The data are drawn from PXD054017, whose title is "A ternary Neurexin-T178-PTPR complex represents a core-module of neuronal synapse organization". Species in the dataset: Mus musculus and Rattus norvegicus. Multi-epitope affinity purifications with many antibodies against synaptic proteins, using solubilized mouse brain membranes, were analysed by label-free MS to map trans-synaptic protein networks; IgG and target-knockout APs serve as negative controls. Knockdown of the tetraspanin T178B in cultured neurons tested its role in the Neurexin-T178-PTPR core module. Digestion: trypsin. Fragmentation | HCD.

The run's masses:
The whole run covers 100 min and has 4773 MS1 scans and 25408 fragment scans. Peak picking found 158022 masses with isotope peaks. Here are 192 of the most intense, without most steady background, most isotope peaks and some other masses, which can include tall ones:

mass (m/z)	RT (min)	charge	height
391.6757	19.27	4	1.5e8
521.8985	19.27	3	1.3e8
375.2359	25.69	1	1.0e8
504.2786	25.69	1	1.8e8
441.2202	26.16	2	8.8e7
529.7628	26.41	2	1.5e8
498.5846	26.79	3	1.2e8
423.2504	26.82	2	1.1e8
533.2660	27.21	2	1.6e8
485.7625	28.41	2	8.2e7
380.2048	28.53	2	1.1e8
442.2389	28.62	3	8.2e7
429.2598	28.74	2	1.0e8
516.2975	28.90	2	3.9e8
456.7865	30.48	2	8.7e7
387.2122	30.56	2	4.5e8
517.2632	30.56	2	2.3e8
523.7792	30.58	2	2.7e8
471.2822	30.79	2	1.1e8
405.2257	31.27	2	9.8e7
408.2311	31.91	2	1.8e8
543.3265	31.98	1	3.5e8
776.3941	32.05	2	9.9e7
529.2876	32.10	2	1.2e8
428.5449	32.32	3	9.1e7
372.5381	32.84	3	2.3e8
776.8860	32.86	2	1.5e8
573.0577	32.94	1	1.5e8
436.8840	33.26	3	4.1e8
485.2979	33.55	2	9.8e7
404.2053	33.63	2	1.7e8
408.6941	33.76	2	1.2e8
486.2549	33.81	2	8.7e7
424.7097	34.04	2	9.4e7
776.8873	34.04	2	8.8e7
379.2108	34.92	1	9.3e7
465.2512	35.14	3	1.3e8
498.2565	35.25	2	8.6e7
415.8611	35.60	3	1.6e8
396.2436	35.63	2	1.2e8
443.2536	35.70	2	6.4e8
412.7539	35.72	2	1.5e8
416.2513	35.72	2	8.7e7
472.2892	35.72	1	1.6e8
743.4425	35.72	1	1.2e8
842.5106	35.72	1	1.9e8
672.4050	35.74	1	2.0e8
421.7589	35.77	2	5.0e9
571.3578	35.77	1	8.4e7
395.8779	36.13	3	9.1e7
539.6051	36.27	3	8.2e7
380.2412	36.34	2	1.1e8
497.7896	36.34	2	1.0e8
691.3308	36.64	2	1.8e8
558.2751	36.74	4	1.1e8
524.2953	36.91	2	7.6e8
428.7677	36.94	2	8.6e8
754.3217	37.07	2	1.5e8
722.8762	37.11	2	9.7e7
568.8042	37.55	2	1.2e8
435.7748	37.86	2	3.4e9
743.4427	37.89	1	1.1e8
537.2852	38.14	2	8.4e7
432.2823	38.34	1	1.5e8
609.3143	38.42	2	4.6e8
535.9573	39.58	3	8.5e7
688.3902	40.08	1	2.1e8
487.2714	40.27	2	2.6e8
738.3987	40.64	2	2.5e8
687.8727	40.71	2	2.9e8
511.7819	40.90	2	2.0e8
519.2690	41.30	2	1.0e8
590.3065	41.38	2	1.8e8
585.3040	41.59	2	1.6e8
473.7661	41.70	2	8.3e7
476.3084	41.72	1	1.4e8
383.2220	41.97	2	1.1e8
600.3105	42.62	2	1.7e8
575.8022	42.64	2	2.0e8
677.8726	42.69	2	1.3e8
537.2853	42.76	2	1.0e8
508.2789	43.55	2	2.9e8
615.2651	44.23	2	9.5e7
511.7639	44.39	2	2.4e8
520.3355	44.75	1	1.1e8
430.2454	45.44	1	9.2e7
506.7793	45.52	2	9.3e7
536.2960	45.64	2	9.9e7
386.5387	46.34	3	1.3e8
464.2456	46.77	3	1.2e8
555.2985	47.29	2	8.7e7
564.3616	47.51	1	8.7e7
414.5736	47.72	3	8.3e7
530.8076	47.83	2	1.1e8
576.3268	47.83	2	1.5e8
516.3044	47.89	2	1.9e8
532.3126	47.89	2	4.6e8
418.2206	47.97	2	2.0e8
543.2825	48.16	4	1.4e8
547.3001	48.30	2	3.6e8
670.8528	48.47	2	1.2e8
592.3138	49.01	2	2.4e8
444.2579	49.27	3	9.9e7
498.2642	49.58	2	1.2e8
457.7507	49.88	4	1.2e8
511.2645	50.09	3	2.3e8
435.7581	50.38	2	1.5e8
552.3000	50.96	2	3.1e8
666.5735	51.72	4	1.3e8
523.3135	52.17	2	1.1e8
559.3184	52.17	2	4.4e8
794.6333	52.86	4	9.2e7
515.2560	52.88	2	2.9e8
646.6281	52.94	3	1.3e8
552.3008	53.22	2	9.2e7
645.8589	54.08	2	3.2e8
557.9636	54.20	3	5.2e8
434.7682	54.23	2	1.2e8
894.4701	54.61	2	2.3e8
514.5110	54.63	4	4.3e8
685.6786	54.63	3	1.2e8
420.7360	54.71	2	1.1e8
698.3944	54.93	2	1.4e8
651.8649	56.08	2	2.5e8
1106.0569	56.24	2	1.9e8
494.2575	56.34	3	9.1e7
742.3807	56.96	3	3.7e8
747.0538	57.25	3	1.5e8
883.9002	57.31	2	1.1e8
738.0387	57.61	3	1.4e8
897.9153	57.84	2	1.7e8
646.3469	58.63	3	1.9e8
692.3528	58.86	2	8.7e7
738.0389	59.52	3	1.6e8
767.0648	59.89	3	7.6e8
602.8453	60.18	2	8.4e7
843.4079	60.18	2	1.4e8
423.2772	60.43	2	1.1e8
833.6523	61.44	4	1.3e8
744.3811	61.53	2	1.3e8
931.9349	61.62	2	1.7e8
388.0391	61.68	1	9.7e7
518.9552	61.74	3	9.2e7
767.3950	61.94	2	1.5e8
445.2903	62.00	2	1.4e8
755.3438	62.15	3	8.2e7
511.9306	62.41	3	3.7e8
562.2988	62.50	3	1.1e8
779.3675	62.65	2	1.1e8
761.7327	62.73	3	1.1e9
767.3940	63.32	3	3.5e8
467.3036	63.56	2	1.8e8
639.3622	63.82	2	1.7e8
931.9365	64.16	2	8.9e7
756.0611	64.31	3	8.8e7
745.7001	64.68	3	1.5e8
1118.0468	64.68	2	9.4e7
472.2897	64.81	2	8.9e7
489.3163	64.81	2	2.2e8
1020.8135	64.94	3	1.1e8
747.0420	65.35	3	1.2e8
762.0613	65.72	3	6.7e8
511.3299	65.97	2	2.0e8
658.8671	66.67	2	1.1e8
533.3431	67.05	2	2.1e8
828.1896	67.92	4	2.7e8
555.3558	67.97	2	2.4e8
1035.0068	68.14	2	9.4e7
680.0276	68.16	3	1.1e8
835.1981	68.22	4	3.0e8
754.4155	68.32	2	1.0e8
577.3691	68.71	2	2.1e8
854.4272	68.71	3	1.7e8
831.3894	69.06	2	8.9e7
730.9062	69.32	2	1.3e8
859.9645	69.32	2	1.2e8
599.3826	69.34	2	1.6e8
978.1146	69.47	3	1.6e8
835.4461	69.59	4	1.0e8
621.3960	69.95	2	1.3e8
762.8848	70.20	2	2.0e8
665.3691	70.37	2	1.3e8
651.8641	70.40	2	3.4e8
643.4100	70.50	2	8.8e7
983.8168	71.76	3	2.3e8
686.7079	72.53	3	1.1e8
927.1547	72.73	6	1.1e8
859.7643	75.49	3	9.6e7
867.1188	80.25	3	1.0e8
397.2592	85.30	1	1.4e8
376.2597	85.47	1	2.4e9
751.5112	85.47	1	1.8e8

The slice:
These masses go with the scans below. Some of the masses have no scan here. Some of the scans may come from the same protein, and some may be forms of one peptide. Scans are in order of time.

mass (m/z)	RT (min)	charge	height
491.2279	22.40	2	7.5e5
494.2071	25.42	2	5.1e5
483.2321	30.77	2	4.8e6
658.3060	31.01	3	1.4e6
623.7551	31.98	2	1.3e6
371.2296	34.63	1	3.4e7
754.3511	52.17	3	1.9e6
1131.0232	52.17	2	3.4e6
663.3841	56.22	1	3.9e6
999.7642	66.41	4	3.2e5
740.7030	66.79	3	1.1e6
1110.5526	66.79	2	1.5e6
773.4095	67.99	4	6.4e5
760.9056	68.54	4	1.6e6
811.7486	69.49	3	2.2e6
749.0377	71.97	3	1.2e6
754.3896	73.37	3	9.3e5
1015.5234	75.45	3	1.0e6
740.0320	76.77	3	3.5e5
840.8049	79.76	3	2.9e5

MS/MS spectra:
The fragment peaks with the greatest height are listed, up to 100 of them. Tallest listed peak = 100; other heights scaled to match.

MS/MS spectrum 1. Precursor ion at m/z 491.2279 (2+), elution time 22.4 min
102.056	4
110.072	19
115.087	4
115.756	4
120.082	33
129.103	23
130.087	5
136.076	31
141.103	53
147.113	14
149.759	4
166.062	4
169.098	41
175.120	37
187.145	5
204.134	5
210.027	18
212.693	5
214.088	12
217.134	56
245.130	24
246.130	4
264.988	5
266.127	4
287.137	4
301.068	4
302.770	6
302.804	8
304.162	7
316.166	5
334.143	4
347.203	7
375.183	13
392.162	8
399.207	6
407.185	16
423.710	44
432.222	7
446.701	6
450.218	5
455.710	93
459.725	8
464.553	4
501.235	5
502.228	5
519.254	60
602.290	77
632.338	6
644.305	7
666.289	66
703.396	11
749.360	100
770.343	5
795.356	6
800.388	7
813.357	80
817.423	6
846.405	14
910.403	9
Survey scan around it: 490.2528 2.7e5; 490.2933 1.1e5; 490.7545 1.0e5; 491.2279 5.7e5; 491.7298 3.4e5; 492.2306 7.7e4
Peak labels:
* 102.056 = imm(E)
* 120.082 = imm(F)
* 141.103 = a2
* 169.098 = b2
* 175.120 = y1
* 217.134 = internal PF-28
* 245.130 = internal PF
* 287.137 = y2-17
* 304.162 = y2
* 316.166 = b3
* 375.183 = y6-64^2
* 392.162 = internal PFM(+15.99)
* 399.207 = b4-64
* 407.185 = y6^2
* 423.710 = y7-64^2
* 432.222 = y3
* 446.701 = y7-18^2
* 455.710 = y7^2
* 502.228 = y4-17
* 519.254 = y4
* 602.290 = y5-64
* 666.289 = y5
* 749.360 = y6-64
* 795.356 = y6-18
* 813.357 = y6
* 910.403 = y7
Interpretation: APFM(+15.99)SQER - 0.99
Protein: Teneurin-2 (Tenm2, Q9WTS5, Mus musculus)

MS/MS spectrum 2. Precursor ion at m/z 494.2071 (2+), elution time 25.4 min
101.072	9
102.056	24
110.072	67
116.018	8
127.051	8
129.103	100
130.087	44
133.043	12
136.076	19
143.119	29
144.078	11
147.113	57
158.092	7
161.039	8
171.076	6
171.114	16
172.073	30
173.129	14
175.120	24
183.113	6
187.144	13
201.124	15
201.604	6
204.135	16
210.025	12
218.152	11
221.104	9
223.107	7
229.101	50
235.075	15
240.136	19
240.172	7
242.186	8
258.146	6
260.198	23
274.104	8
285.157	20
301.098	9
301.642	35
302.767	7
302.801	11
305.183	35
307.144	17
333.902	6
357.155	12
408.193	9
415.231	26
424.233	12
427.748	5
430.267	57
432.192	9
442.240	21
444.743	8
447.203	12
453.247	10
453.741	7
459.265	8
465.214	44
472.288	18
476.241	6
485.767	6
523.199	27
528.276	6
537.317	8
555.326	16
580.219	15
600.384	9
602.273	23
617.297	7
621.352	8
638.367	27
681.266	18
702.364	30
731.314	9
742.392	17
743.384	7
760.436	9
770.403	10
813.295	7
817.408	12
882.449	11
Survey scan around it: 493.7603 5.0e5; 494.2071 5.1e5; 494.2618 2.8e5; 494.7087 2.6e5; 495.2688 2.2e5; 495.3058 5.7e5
Peak labels:
* 102.056 = imm(E)
* 110.072 = imm(H)
* 116.018 = a1
* 129.103 = y1-18
* 130.087 = y1-17
* 133.043 = imm(C(cam))
* 147.113 = y1
* 229.101 = a2
* 301.642 = y5^2
* 307.144 = y2
* 357.155 = y6-18^2
* 408.193 = y3
* 447.203 = y4-18
* 465.214 = y4
* 523.199 = b4
* 580.219 = b5
* 602.273 = y5
* 681.266 = b6
* 731.314 = y6
Interpretation: C(+39.99)IEHGTC(+57.02)K - 0.75; another sequence or form - 0.25
Protein: Teneurin-2 (Tenm2, Q9WTS5, Mus musculus), if the peptide is right

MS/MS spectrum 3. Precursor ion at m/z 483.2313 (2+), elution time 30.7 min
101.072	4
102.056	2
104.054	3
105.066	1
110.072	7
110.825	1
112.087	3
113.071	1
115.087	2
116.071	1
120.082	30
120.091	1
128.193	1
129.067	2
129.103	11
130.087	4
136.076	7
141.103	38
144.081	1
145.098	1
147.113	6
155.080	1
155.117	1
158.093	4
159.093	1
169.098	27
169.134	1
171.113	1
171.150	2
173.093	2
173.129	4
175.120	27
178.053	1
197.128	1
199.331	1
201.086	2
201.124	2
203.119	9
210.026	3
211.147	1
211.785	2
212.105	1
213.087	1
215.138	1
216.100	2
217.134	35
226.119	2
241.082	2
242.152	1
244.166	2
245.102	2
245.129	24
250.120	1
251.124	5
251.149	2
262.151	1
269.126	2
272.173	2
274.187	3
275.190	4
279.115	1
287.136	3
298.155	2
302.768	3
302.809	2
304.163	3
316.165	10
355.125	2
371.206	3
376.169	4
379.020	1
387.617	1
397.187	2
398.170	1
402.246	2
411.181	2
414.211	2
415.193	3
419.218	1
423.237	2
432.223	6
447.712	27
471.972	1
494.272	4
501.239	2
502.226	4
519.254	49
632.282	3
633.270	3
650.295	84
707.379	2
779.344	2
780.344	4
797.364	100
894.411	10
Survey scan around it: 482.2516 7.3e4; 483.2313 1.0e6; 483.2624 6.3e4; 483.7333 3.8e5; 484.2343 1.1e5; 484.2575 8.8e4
Compared with scan 1, the neutral mass is about 15.99 Da lighter. The peaks in common include scan 1's b2, b3, y1, y2, y3 and y4. Moved by the same mass, divided by the ion's charge: that scan's y5 to 650.295, y6 to 797.364, y7 to 894.411, y7^2 to 447.712.
Peak labels:
* 101.072 = imm(Q)
* 102.056 = imm(E)
* 104.054 = imm(M)
* 112.087 = imm(R-17)
* 120.082 = imm(F)
* 141.103 = a2
* 158.093 = y1-17
* 169.098 = b2
* 175.120 = y1
* 216.100 = internal SQ
* 217.134 = internal PF-28
* 245.129 = internal PF
* 251.124 = y4-18^2
* 279.115 = internal FM
* 287.136 = y2-17
* 298.155 = b3-18
* 304.163 = y2
* 316.165 = b3
* 376.169 = internal PFM
* 414.211 = y3-18
* 415.193 = y3-17
* 432.223 = y3
* 447.712 = y7^2
* 501.239 = y4-18
* 502.226 = y4-17
* 519.254 = y4
* 632.282 = y5-18
* 633.270 = y5-17
* 650.295 = y5
* 780.344 = y6-17
* 797.364 = y6
* 894.411 = y7
Interpretation: APFMSQER - 0.99
Protein: Teneurin-2 (Tenm2, Q9WTS5, Mus musculus)

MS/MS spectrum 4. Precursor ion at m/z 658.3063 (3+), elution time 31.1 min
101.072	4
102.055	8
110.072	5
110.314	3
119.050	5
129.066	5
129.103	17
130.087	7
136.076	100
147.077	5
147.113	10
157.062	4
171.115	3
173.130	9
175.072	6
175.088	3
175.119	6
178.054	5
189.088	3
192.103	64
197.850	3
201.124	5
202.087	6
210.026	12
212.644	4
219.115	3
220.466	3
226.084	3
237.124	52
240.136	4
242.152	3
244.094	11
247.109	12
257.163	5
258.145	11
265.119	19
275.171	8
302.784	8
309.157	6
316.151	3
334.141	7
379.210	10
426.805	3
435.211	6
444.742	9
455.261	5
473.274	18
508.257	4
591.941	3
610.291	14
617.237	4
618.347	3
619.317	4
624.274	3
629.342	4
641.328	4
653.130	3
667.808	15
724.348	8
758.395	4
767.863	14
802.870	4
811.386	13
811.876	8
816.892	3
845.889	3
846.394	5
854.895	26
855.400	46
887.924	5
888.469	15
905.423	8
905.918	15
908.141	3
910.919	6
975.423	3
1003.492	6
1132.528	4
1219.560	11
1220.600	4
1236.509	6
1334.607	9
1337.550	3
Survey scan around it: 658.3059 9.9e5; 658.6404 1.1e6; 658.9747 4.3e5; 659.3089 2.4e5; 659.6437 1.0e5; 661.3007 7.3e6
Peak labels:
* 101.072 = imm(Q)
* 102.055 = imm(E)
* 129.103 = y1-18
* 130.087 = y1-17
* 136.076 = imm(Y)
* 147.077 = internal SS-28
* 147.113 = y1
* 157.062 = internal SS-18
* 173.130 = internal SL-28
* 175.072 = internal SS
* 189.088 = internal TS
* 201.124 = internal SL
* 237.124 = a2
* 247.109 = b2-18
* 257.163 = y2-18
* 258.145 = y2-17
* 265.119 = b2
* 275.171 = y2
* 316.151 = internal SLD
* 334.141 = b3-18
* 444.742 = y7^2
* 455.261 = y4-18
* 473.274 = y4
* 610.291 = y10^2
* 667.808 = y11^2
* 724.348 = y12^2
* 767.863 = y13^2
* 802.870 = y14-17^2
* 811.386 = y14^2
* 845.889 = y15-18^2
* 846.394 = y15-17^2
* 854.895 = y15^2
* 855.400 = y15^2 13C
* 888.469 = y7
* 905.423 = y16^2
* 905.918 = y16^2 13C
* 1003.492 = y8
* 1132.528 = y9
* 1219.560 = y10
* 1334.607 = y11
Interpretation: YTSSSLDSEDC(+57.02)RVPTQK - 0.99
Protein: Teneurin-2 (Tenm2, Q9WTS5, Mus musculus)

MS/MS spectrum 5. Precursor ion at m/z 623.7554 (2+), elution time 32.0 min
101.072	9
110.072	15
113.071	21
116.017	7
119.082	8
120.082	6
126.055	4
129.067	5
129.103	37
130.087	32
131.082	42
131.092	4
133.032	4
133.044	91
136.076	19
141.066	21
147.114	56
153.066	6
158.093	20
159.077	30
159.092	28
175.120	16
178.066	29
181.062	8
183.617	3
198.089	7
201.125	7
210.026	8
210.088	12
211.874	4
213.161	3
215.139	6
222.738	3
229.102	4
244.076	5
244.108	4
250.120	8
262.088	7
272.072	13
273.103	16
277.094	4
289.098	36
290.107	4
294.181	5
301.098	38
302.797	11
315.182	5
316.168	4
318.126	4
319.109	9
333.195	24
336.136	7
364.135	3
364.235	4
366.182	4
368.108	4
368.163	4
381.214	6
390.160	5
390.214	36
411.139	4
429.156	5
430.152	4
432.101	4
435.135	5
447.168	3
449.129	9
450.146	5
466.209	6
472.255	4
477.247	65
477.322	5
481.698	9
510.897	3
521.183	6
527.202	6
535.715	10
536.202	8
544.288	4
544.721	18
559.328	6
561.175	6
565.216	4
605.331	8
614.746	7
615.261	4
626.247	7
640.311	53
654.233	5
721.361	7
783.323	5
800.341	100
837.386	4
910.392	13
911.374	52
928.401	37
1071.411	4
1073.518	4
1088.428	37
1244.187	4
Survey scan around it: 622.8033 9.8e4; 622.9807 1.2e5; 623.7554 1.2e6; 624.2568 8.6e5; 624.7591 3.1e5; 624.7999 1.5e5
Peak labels:
* 101.072 = imm(Q)
* 129.103 = y1-18
* 130.087 = y1-17
* 131.082 = a2
* 131.092 = y1-17 13C
* 133.044 = imm(C(cam))
* 136.076 = imm(Y)
* 141.066 = b2-18
* 147.114 = y1
* 159.077 = b2
* 159.092 = imm(W)
* 244.076 = internal TC(+57.02)-18
* 244.108 = internal GW
* 262.088 = internal TC(+57.02)
* 289.098 = internal C(+57.02)Q
* 301.098 = b3-18
* 315.182 = y2-18
* 316.168 = y2-17
* 319.109 = b3
* 333.195 = y2
* 390.214 = y3
* 429.156 = b4-18
* 447.168 = b4
* 449.129 = internal C(+57.02)QC(+57.02)
* 477.247 = y4
* 535.715 = y8-18^2
* 536.202 = y8-17^2
* 544.721 = y8^2
* 614.746 = precursor-18^2
* 640.311 = y5
* 783.323 = y6-17
* 800.341 = y6
* 910.392 = y7-18
* 911.374 = y7-17
* 928.401 = y7
* 1071.411 = y8-17
* 1088.428 = y8
Interpretation: GTC(+57.02)QC(+57.02)YSGWK - 0.99
Protein: Teneurin-2 (Tenm2, Q9WTS5, Mus musculus)

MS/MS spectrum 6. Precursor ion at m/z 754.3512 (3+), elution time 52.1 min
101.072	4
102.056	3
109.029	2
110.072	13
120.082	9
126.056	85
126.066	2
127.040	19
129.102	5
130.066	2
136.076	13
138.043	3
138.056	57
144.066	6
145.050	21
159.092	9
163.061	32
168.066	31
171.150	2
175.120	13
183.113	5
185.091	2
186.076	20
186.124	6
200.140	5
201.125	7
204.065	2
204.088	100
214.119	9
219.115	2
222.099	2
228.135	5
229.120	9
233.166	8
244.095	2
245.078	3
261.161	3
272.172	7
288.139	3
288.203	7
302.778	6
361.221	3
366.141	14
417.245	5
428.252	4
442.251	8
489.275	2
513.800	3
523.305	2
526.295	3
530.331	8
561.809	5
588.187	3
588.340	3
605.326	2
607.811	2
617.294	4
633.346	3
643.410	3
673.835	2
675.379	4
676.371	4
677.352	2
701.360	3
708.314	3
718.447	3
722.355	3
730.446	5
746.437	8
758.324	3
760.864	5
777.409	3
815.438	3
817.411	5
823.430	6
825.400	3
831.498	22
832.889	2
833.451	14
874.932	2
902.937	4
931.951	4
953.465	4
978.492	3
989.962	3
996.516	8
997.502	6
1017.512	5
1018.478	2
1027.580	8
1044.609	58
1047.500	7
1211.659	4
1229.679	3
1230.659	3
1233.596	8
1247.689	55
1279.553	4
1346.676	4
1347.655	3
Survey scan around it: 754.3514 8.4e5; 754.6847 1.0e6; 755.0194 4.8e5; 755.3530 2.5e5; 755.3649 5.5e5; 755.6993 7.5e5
Peak labels:
* 102.056 = imm(E)
* 138.056 = ox HexNAc fragment
* 144.066 = ox HexNAc fragment
* 168.066 = ox HexNAc-2H2O
* 175.120 = y1
* 183.113 = internal VT-18
* 186.076 = ox HexNAc-H2O
* 186.124 = a2
* 201.125 = internal VT
* 204.088 = ox HexNAc
* 214.119 = b2
* 288.203 = y2
* 366.141 = ox HexHexNAc
* 417.245 = y3
* 530.331 = y4
* 643.410 = y5
* 730.446 = y6
* 831.498 = y7
* 1044.609 = Y0
* 1247.689 = Y1
Interpretation: N(+1216.42)VTSILELR - 0.90
Protein: Teneurin-2 (Tenm2, Q9WTS5, Mus musculus)

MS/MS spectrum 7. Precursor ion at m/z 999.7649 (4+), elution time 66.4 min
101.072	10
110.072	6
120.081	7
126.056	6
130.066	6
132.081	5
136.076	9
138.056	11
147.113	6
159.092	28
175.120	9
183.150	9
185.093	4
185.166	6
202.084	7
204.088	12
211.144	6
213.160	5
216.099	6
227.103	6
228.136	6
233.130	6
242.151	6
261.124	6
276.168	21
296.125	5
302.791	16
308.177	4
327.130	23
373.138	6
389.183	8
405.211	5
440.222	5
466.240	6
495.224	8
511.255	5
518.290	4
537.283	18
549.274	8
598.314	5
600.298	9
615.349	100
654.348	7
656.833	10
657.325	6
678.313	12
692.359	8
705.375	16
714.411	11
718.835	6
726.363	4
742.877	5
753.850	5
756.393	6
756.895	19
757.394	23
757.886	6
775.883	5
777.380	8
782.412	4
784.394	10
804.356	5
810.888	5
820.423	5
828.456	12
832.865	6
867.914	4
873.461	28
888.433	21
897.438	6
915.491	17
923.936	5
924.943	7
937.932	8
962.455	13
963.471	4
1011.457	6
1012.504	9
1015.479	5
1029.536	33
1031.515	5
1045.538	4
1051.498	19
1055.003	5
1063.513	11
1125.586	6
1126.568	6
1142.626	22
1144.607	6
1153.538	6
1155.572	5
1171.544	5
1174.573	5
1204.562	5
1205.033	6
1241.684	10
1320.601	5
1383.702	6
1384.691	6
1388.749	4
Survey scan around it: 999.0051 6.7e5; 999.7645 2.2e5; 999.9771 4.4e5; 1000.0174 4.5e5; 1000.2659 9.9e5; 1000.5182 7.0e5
Peak labels:
* 101.072 = imm(Q)
* 110.072 = imm(H)
* 159.092 = imm(W)
* 175.120 = y1
* 183.150 = internal PL-28
* 185.166 = internal VL-28
* 202.084 = internal NS
* 211.144 = internal PL
* 213.160 = internal VL
* 216.099 = b2
* 227.103 = internal PE
* 228.136 = internal VQ
* 242.151 = internal QI
* 276.168 = y2
* 308.177 = y5^2
* 327.130 = internal PND
* 405.211 = y3
* 466.240 = b4
* 495.224 = internal PAPND
* 511.255 = internal PNDLA
* 518.290 = y4
* 537.283 = b5
* 598.314 = y5-17
* 600.298 = b12^2
* 615.349 = y5
* 654.348 = internal PESVQL
* 656.833 = b13^2
* 692.359 = b14^2
* 705.375 = b7
* 714.411 = y6
* 742.877 = b15^2
* 784.394 = b16-18^2
* 828.456 = y7
* 873.461 = b9
* 897.438 = b18-18^2
* 915.491 = y8
* 1012.504 = y9-17
* 1029.536 = y9
* 1055.003 = b21-17^2
* 1063.513 = b21^2
* 1125.586 = y10-17
* 1142.626 = y10
* 1241.684 = y11
* 1383.702 = b14
Interpretation: SQIHAPAPAPNDLATTPESVQLQDSWVLNSNVPLETR - 0.99
Protein: Teneurin-2 (Tenm2, Q9WTS5, Mus musculus)

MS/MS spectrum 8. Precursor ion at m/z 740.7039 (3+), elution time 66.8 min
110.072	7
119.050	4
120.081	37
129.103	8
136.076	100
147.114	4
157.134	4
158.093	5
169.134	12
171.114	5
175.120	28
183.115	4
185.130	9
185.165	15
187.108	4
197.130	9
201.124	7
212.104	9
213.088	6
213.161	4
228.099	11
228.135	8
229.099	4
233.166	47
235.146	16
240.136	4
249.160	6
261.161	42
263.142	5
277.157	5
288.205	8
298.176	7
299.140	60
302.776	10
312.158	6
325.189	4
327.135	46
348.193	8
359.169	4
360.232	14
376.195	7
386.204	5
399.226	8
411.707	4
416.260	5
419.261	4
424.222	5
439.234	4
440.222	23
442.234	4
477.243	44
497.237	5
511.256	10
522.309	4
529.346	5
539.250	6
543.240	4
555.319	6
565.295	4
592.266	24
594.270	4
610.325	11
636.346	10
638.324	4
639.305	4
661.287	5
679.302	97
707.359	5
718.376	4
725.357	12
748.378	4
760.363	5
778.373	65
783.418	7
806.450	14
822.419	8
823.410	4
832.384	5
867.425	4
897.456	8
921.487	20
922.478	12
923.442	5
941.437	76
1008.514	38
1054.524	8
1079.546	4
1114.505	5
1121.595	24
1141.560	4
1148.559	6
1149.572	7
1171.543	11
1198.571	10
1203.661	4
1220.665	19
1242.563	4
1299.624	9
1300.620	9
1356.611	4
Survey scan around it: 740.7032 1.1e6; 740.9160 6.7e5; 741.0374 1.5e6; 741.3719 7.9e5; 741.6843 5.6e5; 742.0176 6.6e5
Peak labels:
* 136.076 = imm(Y)
* 157.134 = internal LA-28
* 158.093 = y1-17
* 169.134 = internal PV-28
* 171.114 = internal AV
* 175.120 = y1
* 183.115 = internal VT-18
* 185.130 = internal LA
* 187.108 = internal VS
* 197.130 = internal PV
* 201.124 = internal VT
* 213.088 = internal DP
* 235.146 = internal YV-28
* 249.160 = internal YL-28
* 263.142 = internal YV
* 277.157 = internal YL
* 298.176 = internal PVT
* 299.140 = a2
* 312.158 = internal VDP
* 327.135 = b2
* 348.193 = internal YLA
* 359.169 = y3-17
* 376.195 = y3
* 399.226 = internal LAVD
* 440.222 = b3
* 442.234 = internal PVTGS
* 477.243 = y4
* 511.256 = b4
* 555.319 = internal PVTGSL
* 592.266 = y5
* 610.325 = b5
* 661.287 = y6-18
* 679.302 = y6
* 725.357 = b6
* 748.378 = y14^2
* 760.363 = y7-18
* 778.373 = y7
* 822.419 = b7
* 921.487 = b8
* 941.437 = y8
* 1054.524 = y9
* 1079.546 = b10
* 1141.560 = y10
* 1148.559 = b11-18
* 1149.572 = b11-18 13C
* 1198.571 = y11
* 1299.624 = y12
* 1300.620 = y12 13C
Interpretation: YYLAVDPVTGSLYVSDTNSR - 0.99
Protein: Teneurin-2 (Tenm2, Q9WTS5, Mus musculus)

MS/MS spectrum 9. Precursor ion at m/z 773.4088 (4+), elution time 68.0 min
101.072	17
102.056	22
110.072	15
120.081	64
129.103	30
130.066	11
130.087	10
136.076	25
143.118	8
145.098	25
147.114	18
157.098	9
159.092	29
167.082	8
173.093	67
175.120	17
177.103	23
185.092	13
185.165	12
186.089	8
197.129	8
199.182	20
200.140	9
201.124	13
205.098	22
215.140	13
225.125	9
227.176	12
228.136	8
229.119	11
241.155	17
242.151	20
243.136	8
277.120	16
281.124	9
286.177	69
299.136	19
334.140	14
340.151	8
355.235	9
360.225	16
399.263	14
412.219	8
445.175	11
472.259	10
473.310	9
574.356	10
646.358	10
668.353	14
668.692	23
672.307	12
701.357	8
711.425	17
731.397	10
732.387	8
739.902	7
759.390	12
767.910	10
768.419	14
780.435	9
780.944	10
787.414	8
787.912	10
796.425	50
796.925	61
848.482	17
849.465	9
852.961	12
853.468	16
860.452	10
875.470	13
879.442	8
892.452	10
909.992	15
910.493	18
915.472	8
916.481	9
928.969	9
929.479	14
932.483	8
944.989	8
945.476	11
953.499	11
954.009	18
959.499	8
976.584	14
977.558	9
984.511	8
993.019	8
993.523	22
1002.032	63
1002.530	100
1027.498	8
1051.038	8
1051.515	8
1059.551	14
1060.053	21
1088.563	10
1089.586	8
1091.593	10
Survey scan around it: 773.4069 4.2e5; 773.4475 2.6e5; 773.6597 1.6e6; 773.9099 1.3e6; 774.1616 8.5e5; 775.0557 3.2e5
Peak labels:
* 101.072 = imm(Q)
* 102.056 = imm(E)
* 110.072 = imm(H)
* 120.081 = imm(F)
* 129.103 = y1-18
* 130.087 = y1-17
* 145.098 = a2
* 147.114 = y1
* 157.098 = internal PS-28
* 159.092 = imm(W)
* 167.082 = internal PS-18
* 173.093 = b2
* 177.103 = internal GF-28
* 185.092 = internal PS
* 186.089 = internal QG
* 197.129 = internal TL-18
* 199.182 = internal LL-28
* 200.140 = internal NL-28
* 201.124 = internal SL
* 205.098 = internal GF
* 215.140 = internal TL
* 225.125 = internal EL-18
* 227.176 = internal LL
* 228.136 = internal NL
* 229.119 = internal LD
* 242.151 = internal LQ
* 243.136 = internal EL
* 277.120 = internal FE
* 281.124 = internal PSN-18
* 286.177 = b3
* 299.136 = internal PSN
* 334.140 = internal GFE
* 355.235 = internal LLQ
* 360.225 = y3
* 399.263 = b4
* 412.219 = internal PSNL
* 473.310 = y4
* 574.356 = y5
* 646.358 = y11^2
* 668.353 = y18^3
* 668.692 = y18^3 13C
* 711.425 = y6
* 731.397 = b7
* 759.390 = y13-17^2
* 767.910 = y13^2
* 787.414 = y21^3
* 787.912 = y14-17^2
* 796.425 = y14^2
* 796.925 = y14^2 13C
* 848.482 = y7
* 852.961 = y15^2
* 853.468 = y15^2 13C
* 860.452 = b8
* 909.992 = y16^2
* 910.493 = y16^2 13C
* 944.989 = y17-17^2
* 953.499 = y17^2
* 976.584 = y8
* 993.019 = y18-18^2
* 993.523 = y18-17^2
* 1002.032 = y18^2
* 1002.530 = y18^2 13C
* 1051.038 = y19-17^2
* 1059.551 = y19^2
* 1060.053 = y19^2 13C
* 1088.563 = b10
* 1091.593 = y9
Interpretation: TALLQGFELDPSNLGGWSLDKHHTLNVK - 0.99
Protein: Teneurin-2 (Tenm2, Q9WTS5, Mus musculus)

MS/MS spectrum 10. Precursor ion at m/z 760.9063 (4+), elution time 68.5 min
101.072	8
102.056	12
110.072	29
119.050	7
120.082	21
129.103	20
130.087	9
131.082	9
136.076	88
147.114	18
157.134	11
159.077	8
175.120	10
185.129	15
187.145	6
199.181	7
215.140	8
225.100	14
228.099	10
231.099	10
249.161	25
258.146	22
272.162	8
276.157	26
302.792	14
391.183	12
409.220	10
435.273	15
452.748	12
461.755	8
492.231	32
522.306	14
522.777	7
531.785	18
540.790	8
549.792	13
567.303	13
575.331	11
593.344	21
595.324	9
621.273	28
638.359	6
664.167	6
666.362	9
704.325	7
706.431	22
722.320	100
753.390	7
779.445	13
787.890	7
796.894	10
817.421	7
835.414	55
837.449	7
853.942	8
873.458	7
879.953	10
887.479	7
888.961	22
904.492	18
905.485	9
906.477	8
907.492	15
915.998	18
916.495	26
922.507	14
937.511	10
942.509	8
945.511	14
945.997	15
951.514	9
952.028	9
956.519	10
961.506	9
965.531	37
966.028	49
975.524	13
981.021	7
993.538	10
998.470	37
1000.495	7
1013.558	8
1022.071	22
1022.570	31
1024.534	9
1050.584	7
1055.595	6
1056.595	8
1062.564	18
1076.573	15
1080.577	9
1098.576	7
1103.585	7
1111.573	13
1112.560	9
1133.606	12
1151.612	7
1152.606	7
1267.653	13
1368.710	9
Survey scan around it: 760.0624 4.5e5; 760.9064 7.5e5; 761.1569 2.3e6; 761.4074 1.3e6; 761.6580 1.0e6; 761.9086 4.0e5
Peak labels:
* 102.056 = imm(E)
* 110.072 = imm(H)
* 129.103 = y1-18
* 130.087 = y1-17
* 131.082 = internal SA-28
* 136.076 = imm(Y)
* 147.114 = y1
* 157.134 = a2
* 159.077 = internal SA
* 185.129 = b2
* 187.145 = internal IT-28
* 215.140 = internal IT
* 225.100 = internal HS
* 231.099 = internal TE
* 258.146 = y2-18
* 272.162 = internal SAL
* 276.157 = y2
* 391.183 = y3
* 409.220 = internal AIHS
* 435.273 = b4
* 452.748 = b9-18^2
* 461.755 = b9^2
* 492.231 = y4
* 522.306 = b5
* 531.785 = b11-18^2
* 540.790 = b11^2
* 567.303 = b12-18^2
* 575.331 = b6-18
* 593.344 = b6
* 621.273 = y5
* 704.325 = y6-18
* 706.431 = b7
* 722.320 = y6
* 753.390 = y13^2
* 787.890 = y14-18^2
* 796.894 = y14^2
* 835.414 = y7
* 879.953 = y16-18^2
* 887.479 = b18^2
* 888.961 = y16^2
* 904.492 = b9-18
* 915.998 = b19^2
* 916.495 = b19^2 13C
* 922.507 = b9
* 945.511 = y17^2
* 956.519 = b20-18^2
* 965.531 = b20^2
* 966.028 = b20^2 13C
* 975.524 = b10-18
* 981.021 = y18^2
* 993.538 = b10
* 998.470 = y8
* 1022.071 = b21^2
* 1022.570 = b21^2 13C
* 1024.534 = y19^2
* 1062.564 = b11-18
* 1080.577 = b11
* 1103.585 = b22^2
* 1111.573 = y9
* 1133.606 = b12-18
* 1151.612 = b12
* 1152.606 = b12 13C
* 1267.653 = y11
* 1368.710 = y12
Interpretation: LAIHSALESASAIAISHTGVLYITETDEK - 0.99
Protein: Teneurin-2 (Tenm2, Q9WTS5, Mus musculus)

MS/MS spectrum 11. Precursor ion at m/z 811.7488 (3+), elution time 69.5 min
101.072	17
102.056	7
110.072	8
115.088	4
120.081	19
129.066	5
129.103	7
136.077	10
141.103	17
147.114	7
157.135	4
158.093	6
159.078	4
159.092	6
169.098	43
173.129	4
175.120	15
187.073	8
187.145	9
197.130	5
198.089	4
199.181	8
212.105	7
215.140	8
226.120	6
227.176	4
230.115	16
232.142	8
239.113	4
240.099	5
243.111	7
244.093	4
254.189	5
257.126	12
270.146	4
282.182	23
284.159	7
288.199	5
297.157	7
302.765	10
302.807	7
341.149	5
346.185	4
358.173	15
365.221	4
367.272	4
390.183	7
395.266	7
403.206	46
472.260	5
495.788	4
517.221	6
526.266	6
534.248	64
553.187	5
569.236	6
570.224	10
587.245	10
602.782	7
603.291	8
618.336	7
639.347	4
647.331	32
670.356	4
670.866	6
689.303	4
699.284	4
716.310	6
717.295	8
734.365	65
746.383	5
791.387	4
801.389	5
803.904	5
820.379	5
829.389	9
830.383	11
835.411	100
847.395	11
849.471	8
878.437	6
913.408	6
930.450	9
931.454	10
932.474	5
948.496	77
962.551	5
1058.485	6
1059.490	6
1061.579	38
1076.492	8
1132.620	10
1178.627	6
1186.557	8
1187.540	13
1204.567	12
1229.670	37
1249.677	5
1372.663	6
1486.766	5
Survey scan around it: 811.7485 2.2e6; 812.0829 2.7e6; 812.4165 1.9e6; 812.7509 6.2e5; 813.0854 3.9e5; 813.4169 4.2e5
Peak labels:
* 101.072 = imm(Q)
* 102.056 = imm(E)
* 120.081 = imm(F)
* 141.103 = internal PA-28
* 158.093 = y1-17
* 159.078 = b2
* 169.098 = internal PA
* 175.120 = y1
* 187.073 = internal GE
* 187.145 = internal LT-28
* 197.130 = internal LT-18
* 198.089 = b3-18
* 199.181 = internal II-28
* 212.105 = internal TQ-18
* 215.140 = internal LT
* 226.120 = internal QP
* 227.176 = internal II
* 230.115 = internal TQ
* 232.142 = y2
* 243.111 = internal NQ
* 244.093 = internal EN
* 257.126 = internal QQ
* 282.182 = internal PAI
* 297.157 = internal QPA
* 346.185 = y3
* 358.173 = internal TQQ
* 395.266 = internal PAII
* 403.206 = y4
* 517.221 = y5-17
* 534.248 = y5
* 569.236 = b6-18
* 570.224 = b6-17
* 587.245 = b6
* 647.331 = y6
* 670.356 = y13-18^2
* 670.866 = y13-17^2
* 716.310 = b7-18
* 717.295 = b7-17
* 734.365 = y7
* 829.389 = b8-18
* 830.383 = b8-17
* 835.411 = y8
* 847.395 = b8
* 930.450 = b9-18
* 931.454 = b9-18 13C
* 948.496 = y9
* 1058.485 = b10-18
* 1059.490 = b10-17
* 1061.579 = y10
* 1076.492 = b10
* 1132.620 = y11
* 1186.557 = b11-18
* 1187.540 = b11-17
* 1204.567 = b11
* 1229.670 = y12
* 1372.663 = b13
Interpretation: GTGENQFLTQQPAIITSIMGNGR - 0.99
Protein: Teneurin-2 (Tenm2, Q9WTS5, Mus musculus)

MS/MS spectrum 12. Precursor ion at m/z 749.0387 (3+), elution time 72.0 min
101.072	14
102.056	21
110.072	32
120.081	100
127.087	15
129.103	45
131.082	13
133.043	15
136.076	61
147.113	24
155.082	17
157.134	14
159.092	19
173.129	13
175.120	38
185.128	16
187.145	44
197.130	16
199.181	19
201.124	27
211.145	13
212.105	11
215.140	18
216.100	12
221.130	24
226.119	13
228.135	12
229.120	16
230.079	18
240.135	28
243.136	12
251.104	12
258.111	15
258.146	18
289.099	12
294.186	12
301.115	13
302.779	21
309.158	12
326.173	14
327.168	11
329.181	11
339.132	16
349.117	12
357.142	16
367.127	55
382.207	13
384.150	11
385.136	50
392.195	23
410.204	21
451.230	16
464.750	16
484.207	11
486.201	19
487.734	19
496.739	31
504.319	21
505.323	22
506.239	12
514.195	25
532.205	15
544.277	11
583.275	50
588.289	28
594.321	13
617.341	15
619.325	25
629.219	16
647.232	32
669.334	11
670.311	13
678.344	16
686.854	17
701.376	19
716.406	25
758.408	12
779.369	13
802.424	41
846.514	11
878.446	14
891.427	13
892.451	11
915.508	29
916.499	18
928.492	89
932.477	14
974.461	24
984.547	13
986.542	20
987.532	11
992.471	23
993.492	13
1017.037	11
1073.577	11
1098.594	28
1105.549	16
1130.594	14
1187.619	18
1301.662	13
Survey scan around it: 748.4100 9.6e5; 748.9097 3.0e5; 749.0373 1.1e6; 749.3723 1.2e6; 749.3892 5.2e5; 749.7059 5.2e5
Peak labels:
* 101.072 = imm(Q)
* 102.056 = imm(E)
* 110.072 = imm(H)
* 120.081 = imm(F)
* 175.120 = y1
* 216.100 = internal GSA
* 226.119 = y3^2
* 329.181 = internal GSAL
* 357.142 = a4
* 367.127 = b4-18
* 385.136 = b4
* 451.230 = y3
* 514.195 = b5-18
* 532.205 = b5
* 588.289 = y4
* 629.219 = b6-18
* 647.232 = b6
* 678.344 = y13-17^2
* 686.854 = y13^2
* 701.376 = y5
* 802.424 = y6
* 915.508 = y7
* 986.542 = y8
* 1073.577 = y9
* 1130.594 = y10
* 1187.619 = y11
* 1301.662 = y12
Interpretation: (-17.03)-QDGTFDLIANGGSALTLHFER - 0.99
Protein: Teneurin-2 (Tenm2, Q9WTS5, Mus musculus)

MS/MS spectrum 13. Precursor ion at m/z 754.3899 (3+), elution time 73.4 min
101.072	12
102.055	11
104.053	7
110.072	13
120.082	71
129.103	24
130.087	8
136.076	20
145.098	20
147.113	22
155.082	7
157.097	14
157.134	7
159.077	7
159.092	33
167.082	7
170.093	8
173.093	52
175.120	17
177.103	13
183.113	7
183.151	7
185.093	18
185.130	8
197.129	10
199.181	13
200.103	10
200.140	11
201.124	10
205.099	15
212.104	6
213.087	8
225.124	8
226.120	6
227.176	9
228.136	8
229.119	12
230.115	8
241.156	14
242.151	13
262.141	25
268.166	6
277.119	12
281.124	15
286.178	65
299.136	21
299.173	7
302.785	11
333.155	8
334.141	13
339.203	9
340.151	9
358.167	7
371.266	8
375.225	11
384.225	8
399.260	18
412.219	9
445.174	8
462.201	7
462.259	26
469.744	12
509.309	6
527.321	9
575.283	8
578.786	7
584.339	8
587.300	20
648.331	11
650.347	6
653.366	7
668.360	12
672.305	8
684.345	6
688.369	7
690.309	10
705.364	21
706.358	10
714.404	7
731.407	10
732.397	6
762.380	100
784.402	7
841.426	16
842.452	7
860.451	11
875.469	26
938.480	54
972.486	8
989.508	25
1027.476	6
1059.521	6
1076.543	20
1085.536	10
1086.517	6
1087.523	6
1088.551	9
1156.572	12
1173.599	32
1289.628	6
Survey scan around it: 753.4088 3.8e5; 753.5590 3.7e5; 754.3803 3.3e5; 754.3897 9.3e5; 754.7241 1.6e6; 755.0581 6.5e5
Relative to scan 9, this peptide measures about 829.46 Da lighter. Shared peaks include scan 9's b2, b3, b4, b7, b8, b10 and y1. Shifted by that mass, divided by the ion's charge: scan 9's y9 to 262.141 (y2 here), y18^2 to 587.300 (y11^2 here).
Peak labels:
* 101.072 = imm(Q)
* 102.055 = imm(E)
* 120.082 = imm(F)
* 129.103 = y1-18
* 130.087 = y1-17
* 145.098 = a2
* 147.113 = y1
* 155.082 = b2-18
* 157.097 = internal PS-28
* 157.134 = internal AL-28
* 159.092 = imm(W)
* 167.082 = internal PS-18
* 173.093 = b2
* 177.103 = internal GF-28
* 183.113 = internal SL-18
* 185.093 = internal PS
* 185.130 = internal AL
* 199.181 = internal LL-28
* 200.140 = internal NL-28
* 201.124 = internal SL
* 205.099 = internal GF
* 213.087 = internal DP
* 227.176 = internal LL
* 228.136 = internal NL
* 229.119 = internal LD
* 242.151 = internal LQ
* 262.141 = y2
* 268.166 = b3-18
* 277.119 = internal FE
* 281.124 = internal PSN-18
* 286.178 = b3
* 299.136 = internal PSN
* 299.173 = internal LQG
* 333.155 = internal QGF
* 334.141 = internal GFE
* 371.266 = a4
* 375.225 = y3
* 399.260 = b4
* 412.219 = internal PSNL
* 462.201 = internal QGFE
* 462.259 = y4
* 509.309 = b5-18
* 527.321 = b5
* 578.786 = y11-17^2
* 584.339 = b6
* 587.300 = y11^2
* 648.331 = y5
* 705.364 = y6
* 731.407 = b7
* 762.380 = y7
* 842.452 = b8-18
* 860.451 = b8
* 875.469 = y8
* 972.486 = y9-17
* 989.508 = y9
* 1059.521 = y10-17
* 1076.543 = y10
* 1088.551 = b10
* 1156.572 = y11-17
* 1173.599 = y11
Interpretation: TALLQGFELDPSNLGGWSLDK - 0.99
Protein: Teneurin-2 (Tenm2, Q9WTS5, Mus musculus)

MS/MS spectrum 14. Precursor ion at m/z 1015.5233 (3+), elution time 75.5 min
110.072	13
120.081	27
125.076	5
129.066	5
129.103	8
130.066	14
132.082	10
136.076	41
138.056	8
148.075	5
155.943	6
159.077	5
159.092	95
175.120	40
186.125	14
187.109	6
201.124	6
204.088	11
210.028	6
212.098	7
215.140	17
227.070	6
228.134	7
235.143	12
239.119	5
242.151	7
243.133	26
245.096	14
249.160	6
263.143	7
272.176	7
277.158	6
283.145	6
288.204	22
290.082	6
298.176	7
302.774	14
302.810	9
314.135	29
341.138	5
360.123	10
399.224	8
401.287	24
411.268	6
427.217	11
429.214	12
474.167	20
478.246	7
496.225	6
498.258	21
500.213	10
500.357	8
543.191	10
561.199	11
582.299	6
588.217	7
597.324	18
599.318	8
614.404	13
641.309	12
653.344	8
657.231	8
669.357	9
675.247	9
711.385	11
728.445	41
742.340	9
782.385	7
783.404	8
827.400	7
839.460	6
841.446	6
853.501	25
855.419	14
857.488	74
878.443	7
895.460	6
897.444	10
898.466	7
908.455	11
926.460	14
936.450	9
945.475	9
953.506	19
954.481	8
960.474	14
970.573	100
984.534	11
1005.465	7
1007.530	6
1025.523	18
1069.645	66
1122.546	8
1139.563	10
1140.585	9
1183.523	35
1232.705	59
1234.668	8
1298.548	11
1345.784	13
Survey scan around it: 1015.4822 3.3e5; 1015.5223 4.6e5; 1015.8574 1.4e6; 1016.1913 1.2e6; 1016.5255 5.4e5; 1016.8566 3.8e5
Peak labels:
* 136.076 = imm(Y)
* 159.092 = imm(W)
* 175.120 = y1
* 201.124 = internal SL
* 215.140 = a2
* 243.133 = b2
* 245.096 = internal PM(+15.99)
* 249.160 = internal LY-28
* 277.158 = internal LY
* 288.204 = y2
* 314.135 = internal PTD
* 360.123 = internal PM(+15.99)D
* 399.224 = internal DLAV
* 401.287 = y3
* 427.217 = internal PTDL
* 429.214 = b3
* 474.167 = internal NPM(+15.99)D
* 498.258 = internal PTDLA
* 500.213 = internal WPTD
* 500.357 = y4
* 561.199 = internal PM(+15.99)DNS
* 597.324 = internal PTDLAV
* 614.404 = y5
* 728.445 = y6
* 742.340 = b6
* 839.460 = y7-18
* 855.419 = b7
* 857.488 = y7
* 898.466 = a8
* 908.455 = b8-18
* 926.460 = b8
* 953.506 = y16^2
* 970.573 = y8
* 1007.530 = b9-18
* 1025.523 = b9
* 1069.645 = y9
* 1122.546 = b10-17
* 1139.563 = b10
* 1232.705 = y10
* 1345.784 = y11
Interpretation: LEWPTDLAVNPM(+15.99)DNSLYVLENNVILR - 0.99
Protein: Teneurin-2 (Tenm2, Q9WTS5, Mus musculus)

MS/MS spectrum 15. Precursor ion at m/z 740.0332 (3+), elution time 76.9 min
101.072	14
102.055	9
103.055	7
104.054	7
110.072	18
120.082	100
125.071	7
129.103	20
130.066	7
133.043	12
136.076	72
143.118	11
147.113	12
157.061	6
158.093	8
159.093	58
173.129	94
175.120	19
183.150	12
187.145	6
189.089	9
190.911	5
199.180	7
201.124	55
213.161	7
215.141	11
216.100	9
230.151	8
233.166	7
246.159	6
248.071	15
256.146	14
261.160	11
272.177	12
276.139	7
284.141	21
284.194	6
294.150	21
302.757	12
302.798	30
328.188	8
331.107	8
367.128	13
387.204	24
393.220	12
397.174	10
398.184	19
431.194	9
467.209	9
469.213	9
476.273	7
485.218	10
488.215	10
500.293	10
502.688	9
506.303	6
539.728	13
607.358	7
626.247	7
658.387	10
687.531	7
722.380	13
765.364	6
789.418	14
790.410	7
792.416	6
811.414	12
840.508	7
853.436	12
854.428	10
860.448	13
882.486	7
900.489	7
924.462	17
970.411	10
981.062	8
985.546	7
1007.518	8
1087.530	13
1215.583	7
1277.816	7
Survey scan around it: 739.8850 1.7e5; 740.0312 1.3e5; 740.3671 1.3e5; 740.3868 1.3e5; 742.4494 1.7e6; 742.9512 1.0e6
Peak labels:
* 104.054 = imm(M)
* 120.082 = imm(F)
* 129.103 = y1-18
* 136.076 = imm(Y)
* 147.113 = y1
* 159.093 = imm(W)
* 173.129 = a2
* 187.145 = internal TL-28
* 201.124 = b2
* 213.161 = internal LV
* 215.141 = internal TL
* 230.151 = y2-64
* 256.146 = internal PW-28
* 276.139 = y2-18
* 284.141 = internal PW
* 294.150 = y2
* 387.204 = b3
* 393.220 = y3
* 398.184 = internal PWN
* 469.213 = internal SFYA
* 485.218 = internal PWNS
* 500.293 = b4
* 506.303 = y4
* 607.358 = y5
* 722.380 = y6
* 789.418 = y7-64
* 853.436 = y7
* 924.462 = y8
* 1087.530 = y9
Interpretation: TVWLPWNSFYAMDTLVM(+15.99)K - 0.99
Protein: Teneurin-2 (Tenm2, Q9WTS5, Mus musculus)

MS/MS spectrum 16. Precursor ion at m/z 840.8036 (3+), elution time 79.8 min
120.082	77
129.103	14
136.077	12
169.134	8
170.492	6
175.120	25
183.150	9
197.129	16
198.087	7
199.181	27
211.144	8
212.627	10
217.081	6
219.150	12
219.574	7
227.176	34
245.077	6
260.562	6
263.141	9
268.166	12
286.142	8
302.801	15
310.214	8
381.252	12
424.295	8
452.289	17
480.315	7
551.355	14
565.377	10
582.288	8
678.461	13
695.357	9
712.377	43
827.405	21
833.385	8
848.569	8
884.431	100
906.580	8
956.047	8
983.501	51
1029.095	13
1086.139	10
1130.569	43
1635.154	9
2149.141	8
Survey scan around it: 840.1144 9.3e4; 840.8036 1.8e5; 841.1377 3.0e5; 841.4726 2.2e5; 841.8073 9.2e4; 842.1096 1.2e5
Peak labels:
* 120.082 = imm(F)
* 136.077 = imm(Y)
* 169.134 = internal PV-28
* 175.120 = y1
* 197.129 = internal PV
* 199.181 = a2
* 227.176 = b2
* 268.166 = internal APV
* 286.142 = internal GID
* 381.252 = internal LAPV
* 452.289 = internal PVALA
* 551.355 = internal PVALAV
* 565.377 = b6
* 678.461 = b7
* 695.357 = y5-17
* 712.377 = y5
* 827.405 = y6
* 848.569 = b9
* 884.431 = y7
* 983.501 = y8
* 1130.569 = y9
Interpretation: LLAPVALAVGIDGSLFVGDFNYIR - 0.90
Protein: Teneurin-2 (Tenm2, Q9WTS5, Mus musculus)

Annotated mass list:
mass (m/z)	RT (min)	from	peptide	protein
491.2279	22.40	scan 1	APFM(+15.99)SQER	Tenm2
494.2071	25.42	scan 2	C(+39.99)IEHGTC(+57.02)K (uncertain)	Tenm2, if the peptide is right
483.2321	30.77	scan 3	APFMSQER	Tenm2
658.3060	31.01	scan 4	YTSSSLDSEDC(+57.02)RVPTQK	Tenm2
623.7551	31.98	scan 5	GTC(+57.02)QC(+57.02)YSGWK	Tenm2
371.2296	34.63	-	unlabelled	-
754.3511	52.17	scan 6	N(+1216.42)VTSILELR	Tenm2
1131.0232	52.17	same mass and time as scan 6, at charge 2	N(+1216.42)VTSILELR	Tenm2
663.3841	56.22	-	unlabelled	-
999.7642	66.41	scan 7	SQIHAPAPAPNDLATTPESVQLQDSWVLNSNVPLETR	Tenm2
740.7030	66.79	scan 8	YYLAVDPVTGSLYVSDTNSR	Tenm2
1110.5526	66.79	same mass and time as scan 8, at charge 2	YYLAVDPVTGSLYVSDTNSR	Tenm2
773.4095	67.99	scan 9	TALLQGFELDPSNLGGWSLDKHHTLNVK	Tenm2
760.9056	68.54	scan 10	LAIHSALESASAIAISHTGVLYITETDEK	Tenm2
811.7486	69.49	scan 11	GTGENQFLTQQPAIITSIMGNGR	Tenm2
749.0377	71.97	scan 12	(-17.03)-QDGTFDLIANGGSALTLHFER	Tenm2
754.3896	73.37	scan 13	TALLQGFELDPSNLGGWSLDK	Tenm2
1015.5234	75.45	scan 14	LEWPTDLAVNPM(+15.99)DNSLYVLENNVILR	Tenm2
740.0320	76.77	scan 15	TVWLPWNSFYAMDTLVM(+15.99)K	Tenm2
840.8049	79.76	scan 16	LLAPVALAVGIDGSLFVGDFNYIR	Tenm2

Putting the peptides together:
- Scans 1, 3, 4, 5, 6, 7, 8, 9, 10, 11, 12, 13, 14, 15 and 16: 14 peptides of Teneurin-2 (Tenm2, Q9WTS5, Mus musculus). These scans cover residues 22-38, 280-316, 620-629, 954-1000, 1153-1180, 1187-1209, 1227-1250, 1257-1265, 1279-1298, 1404-1429 and 1458-1486 of its 2764 residues. Scan 2 may belong here too.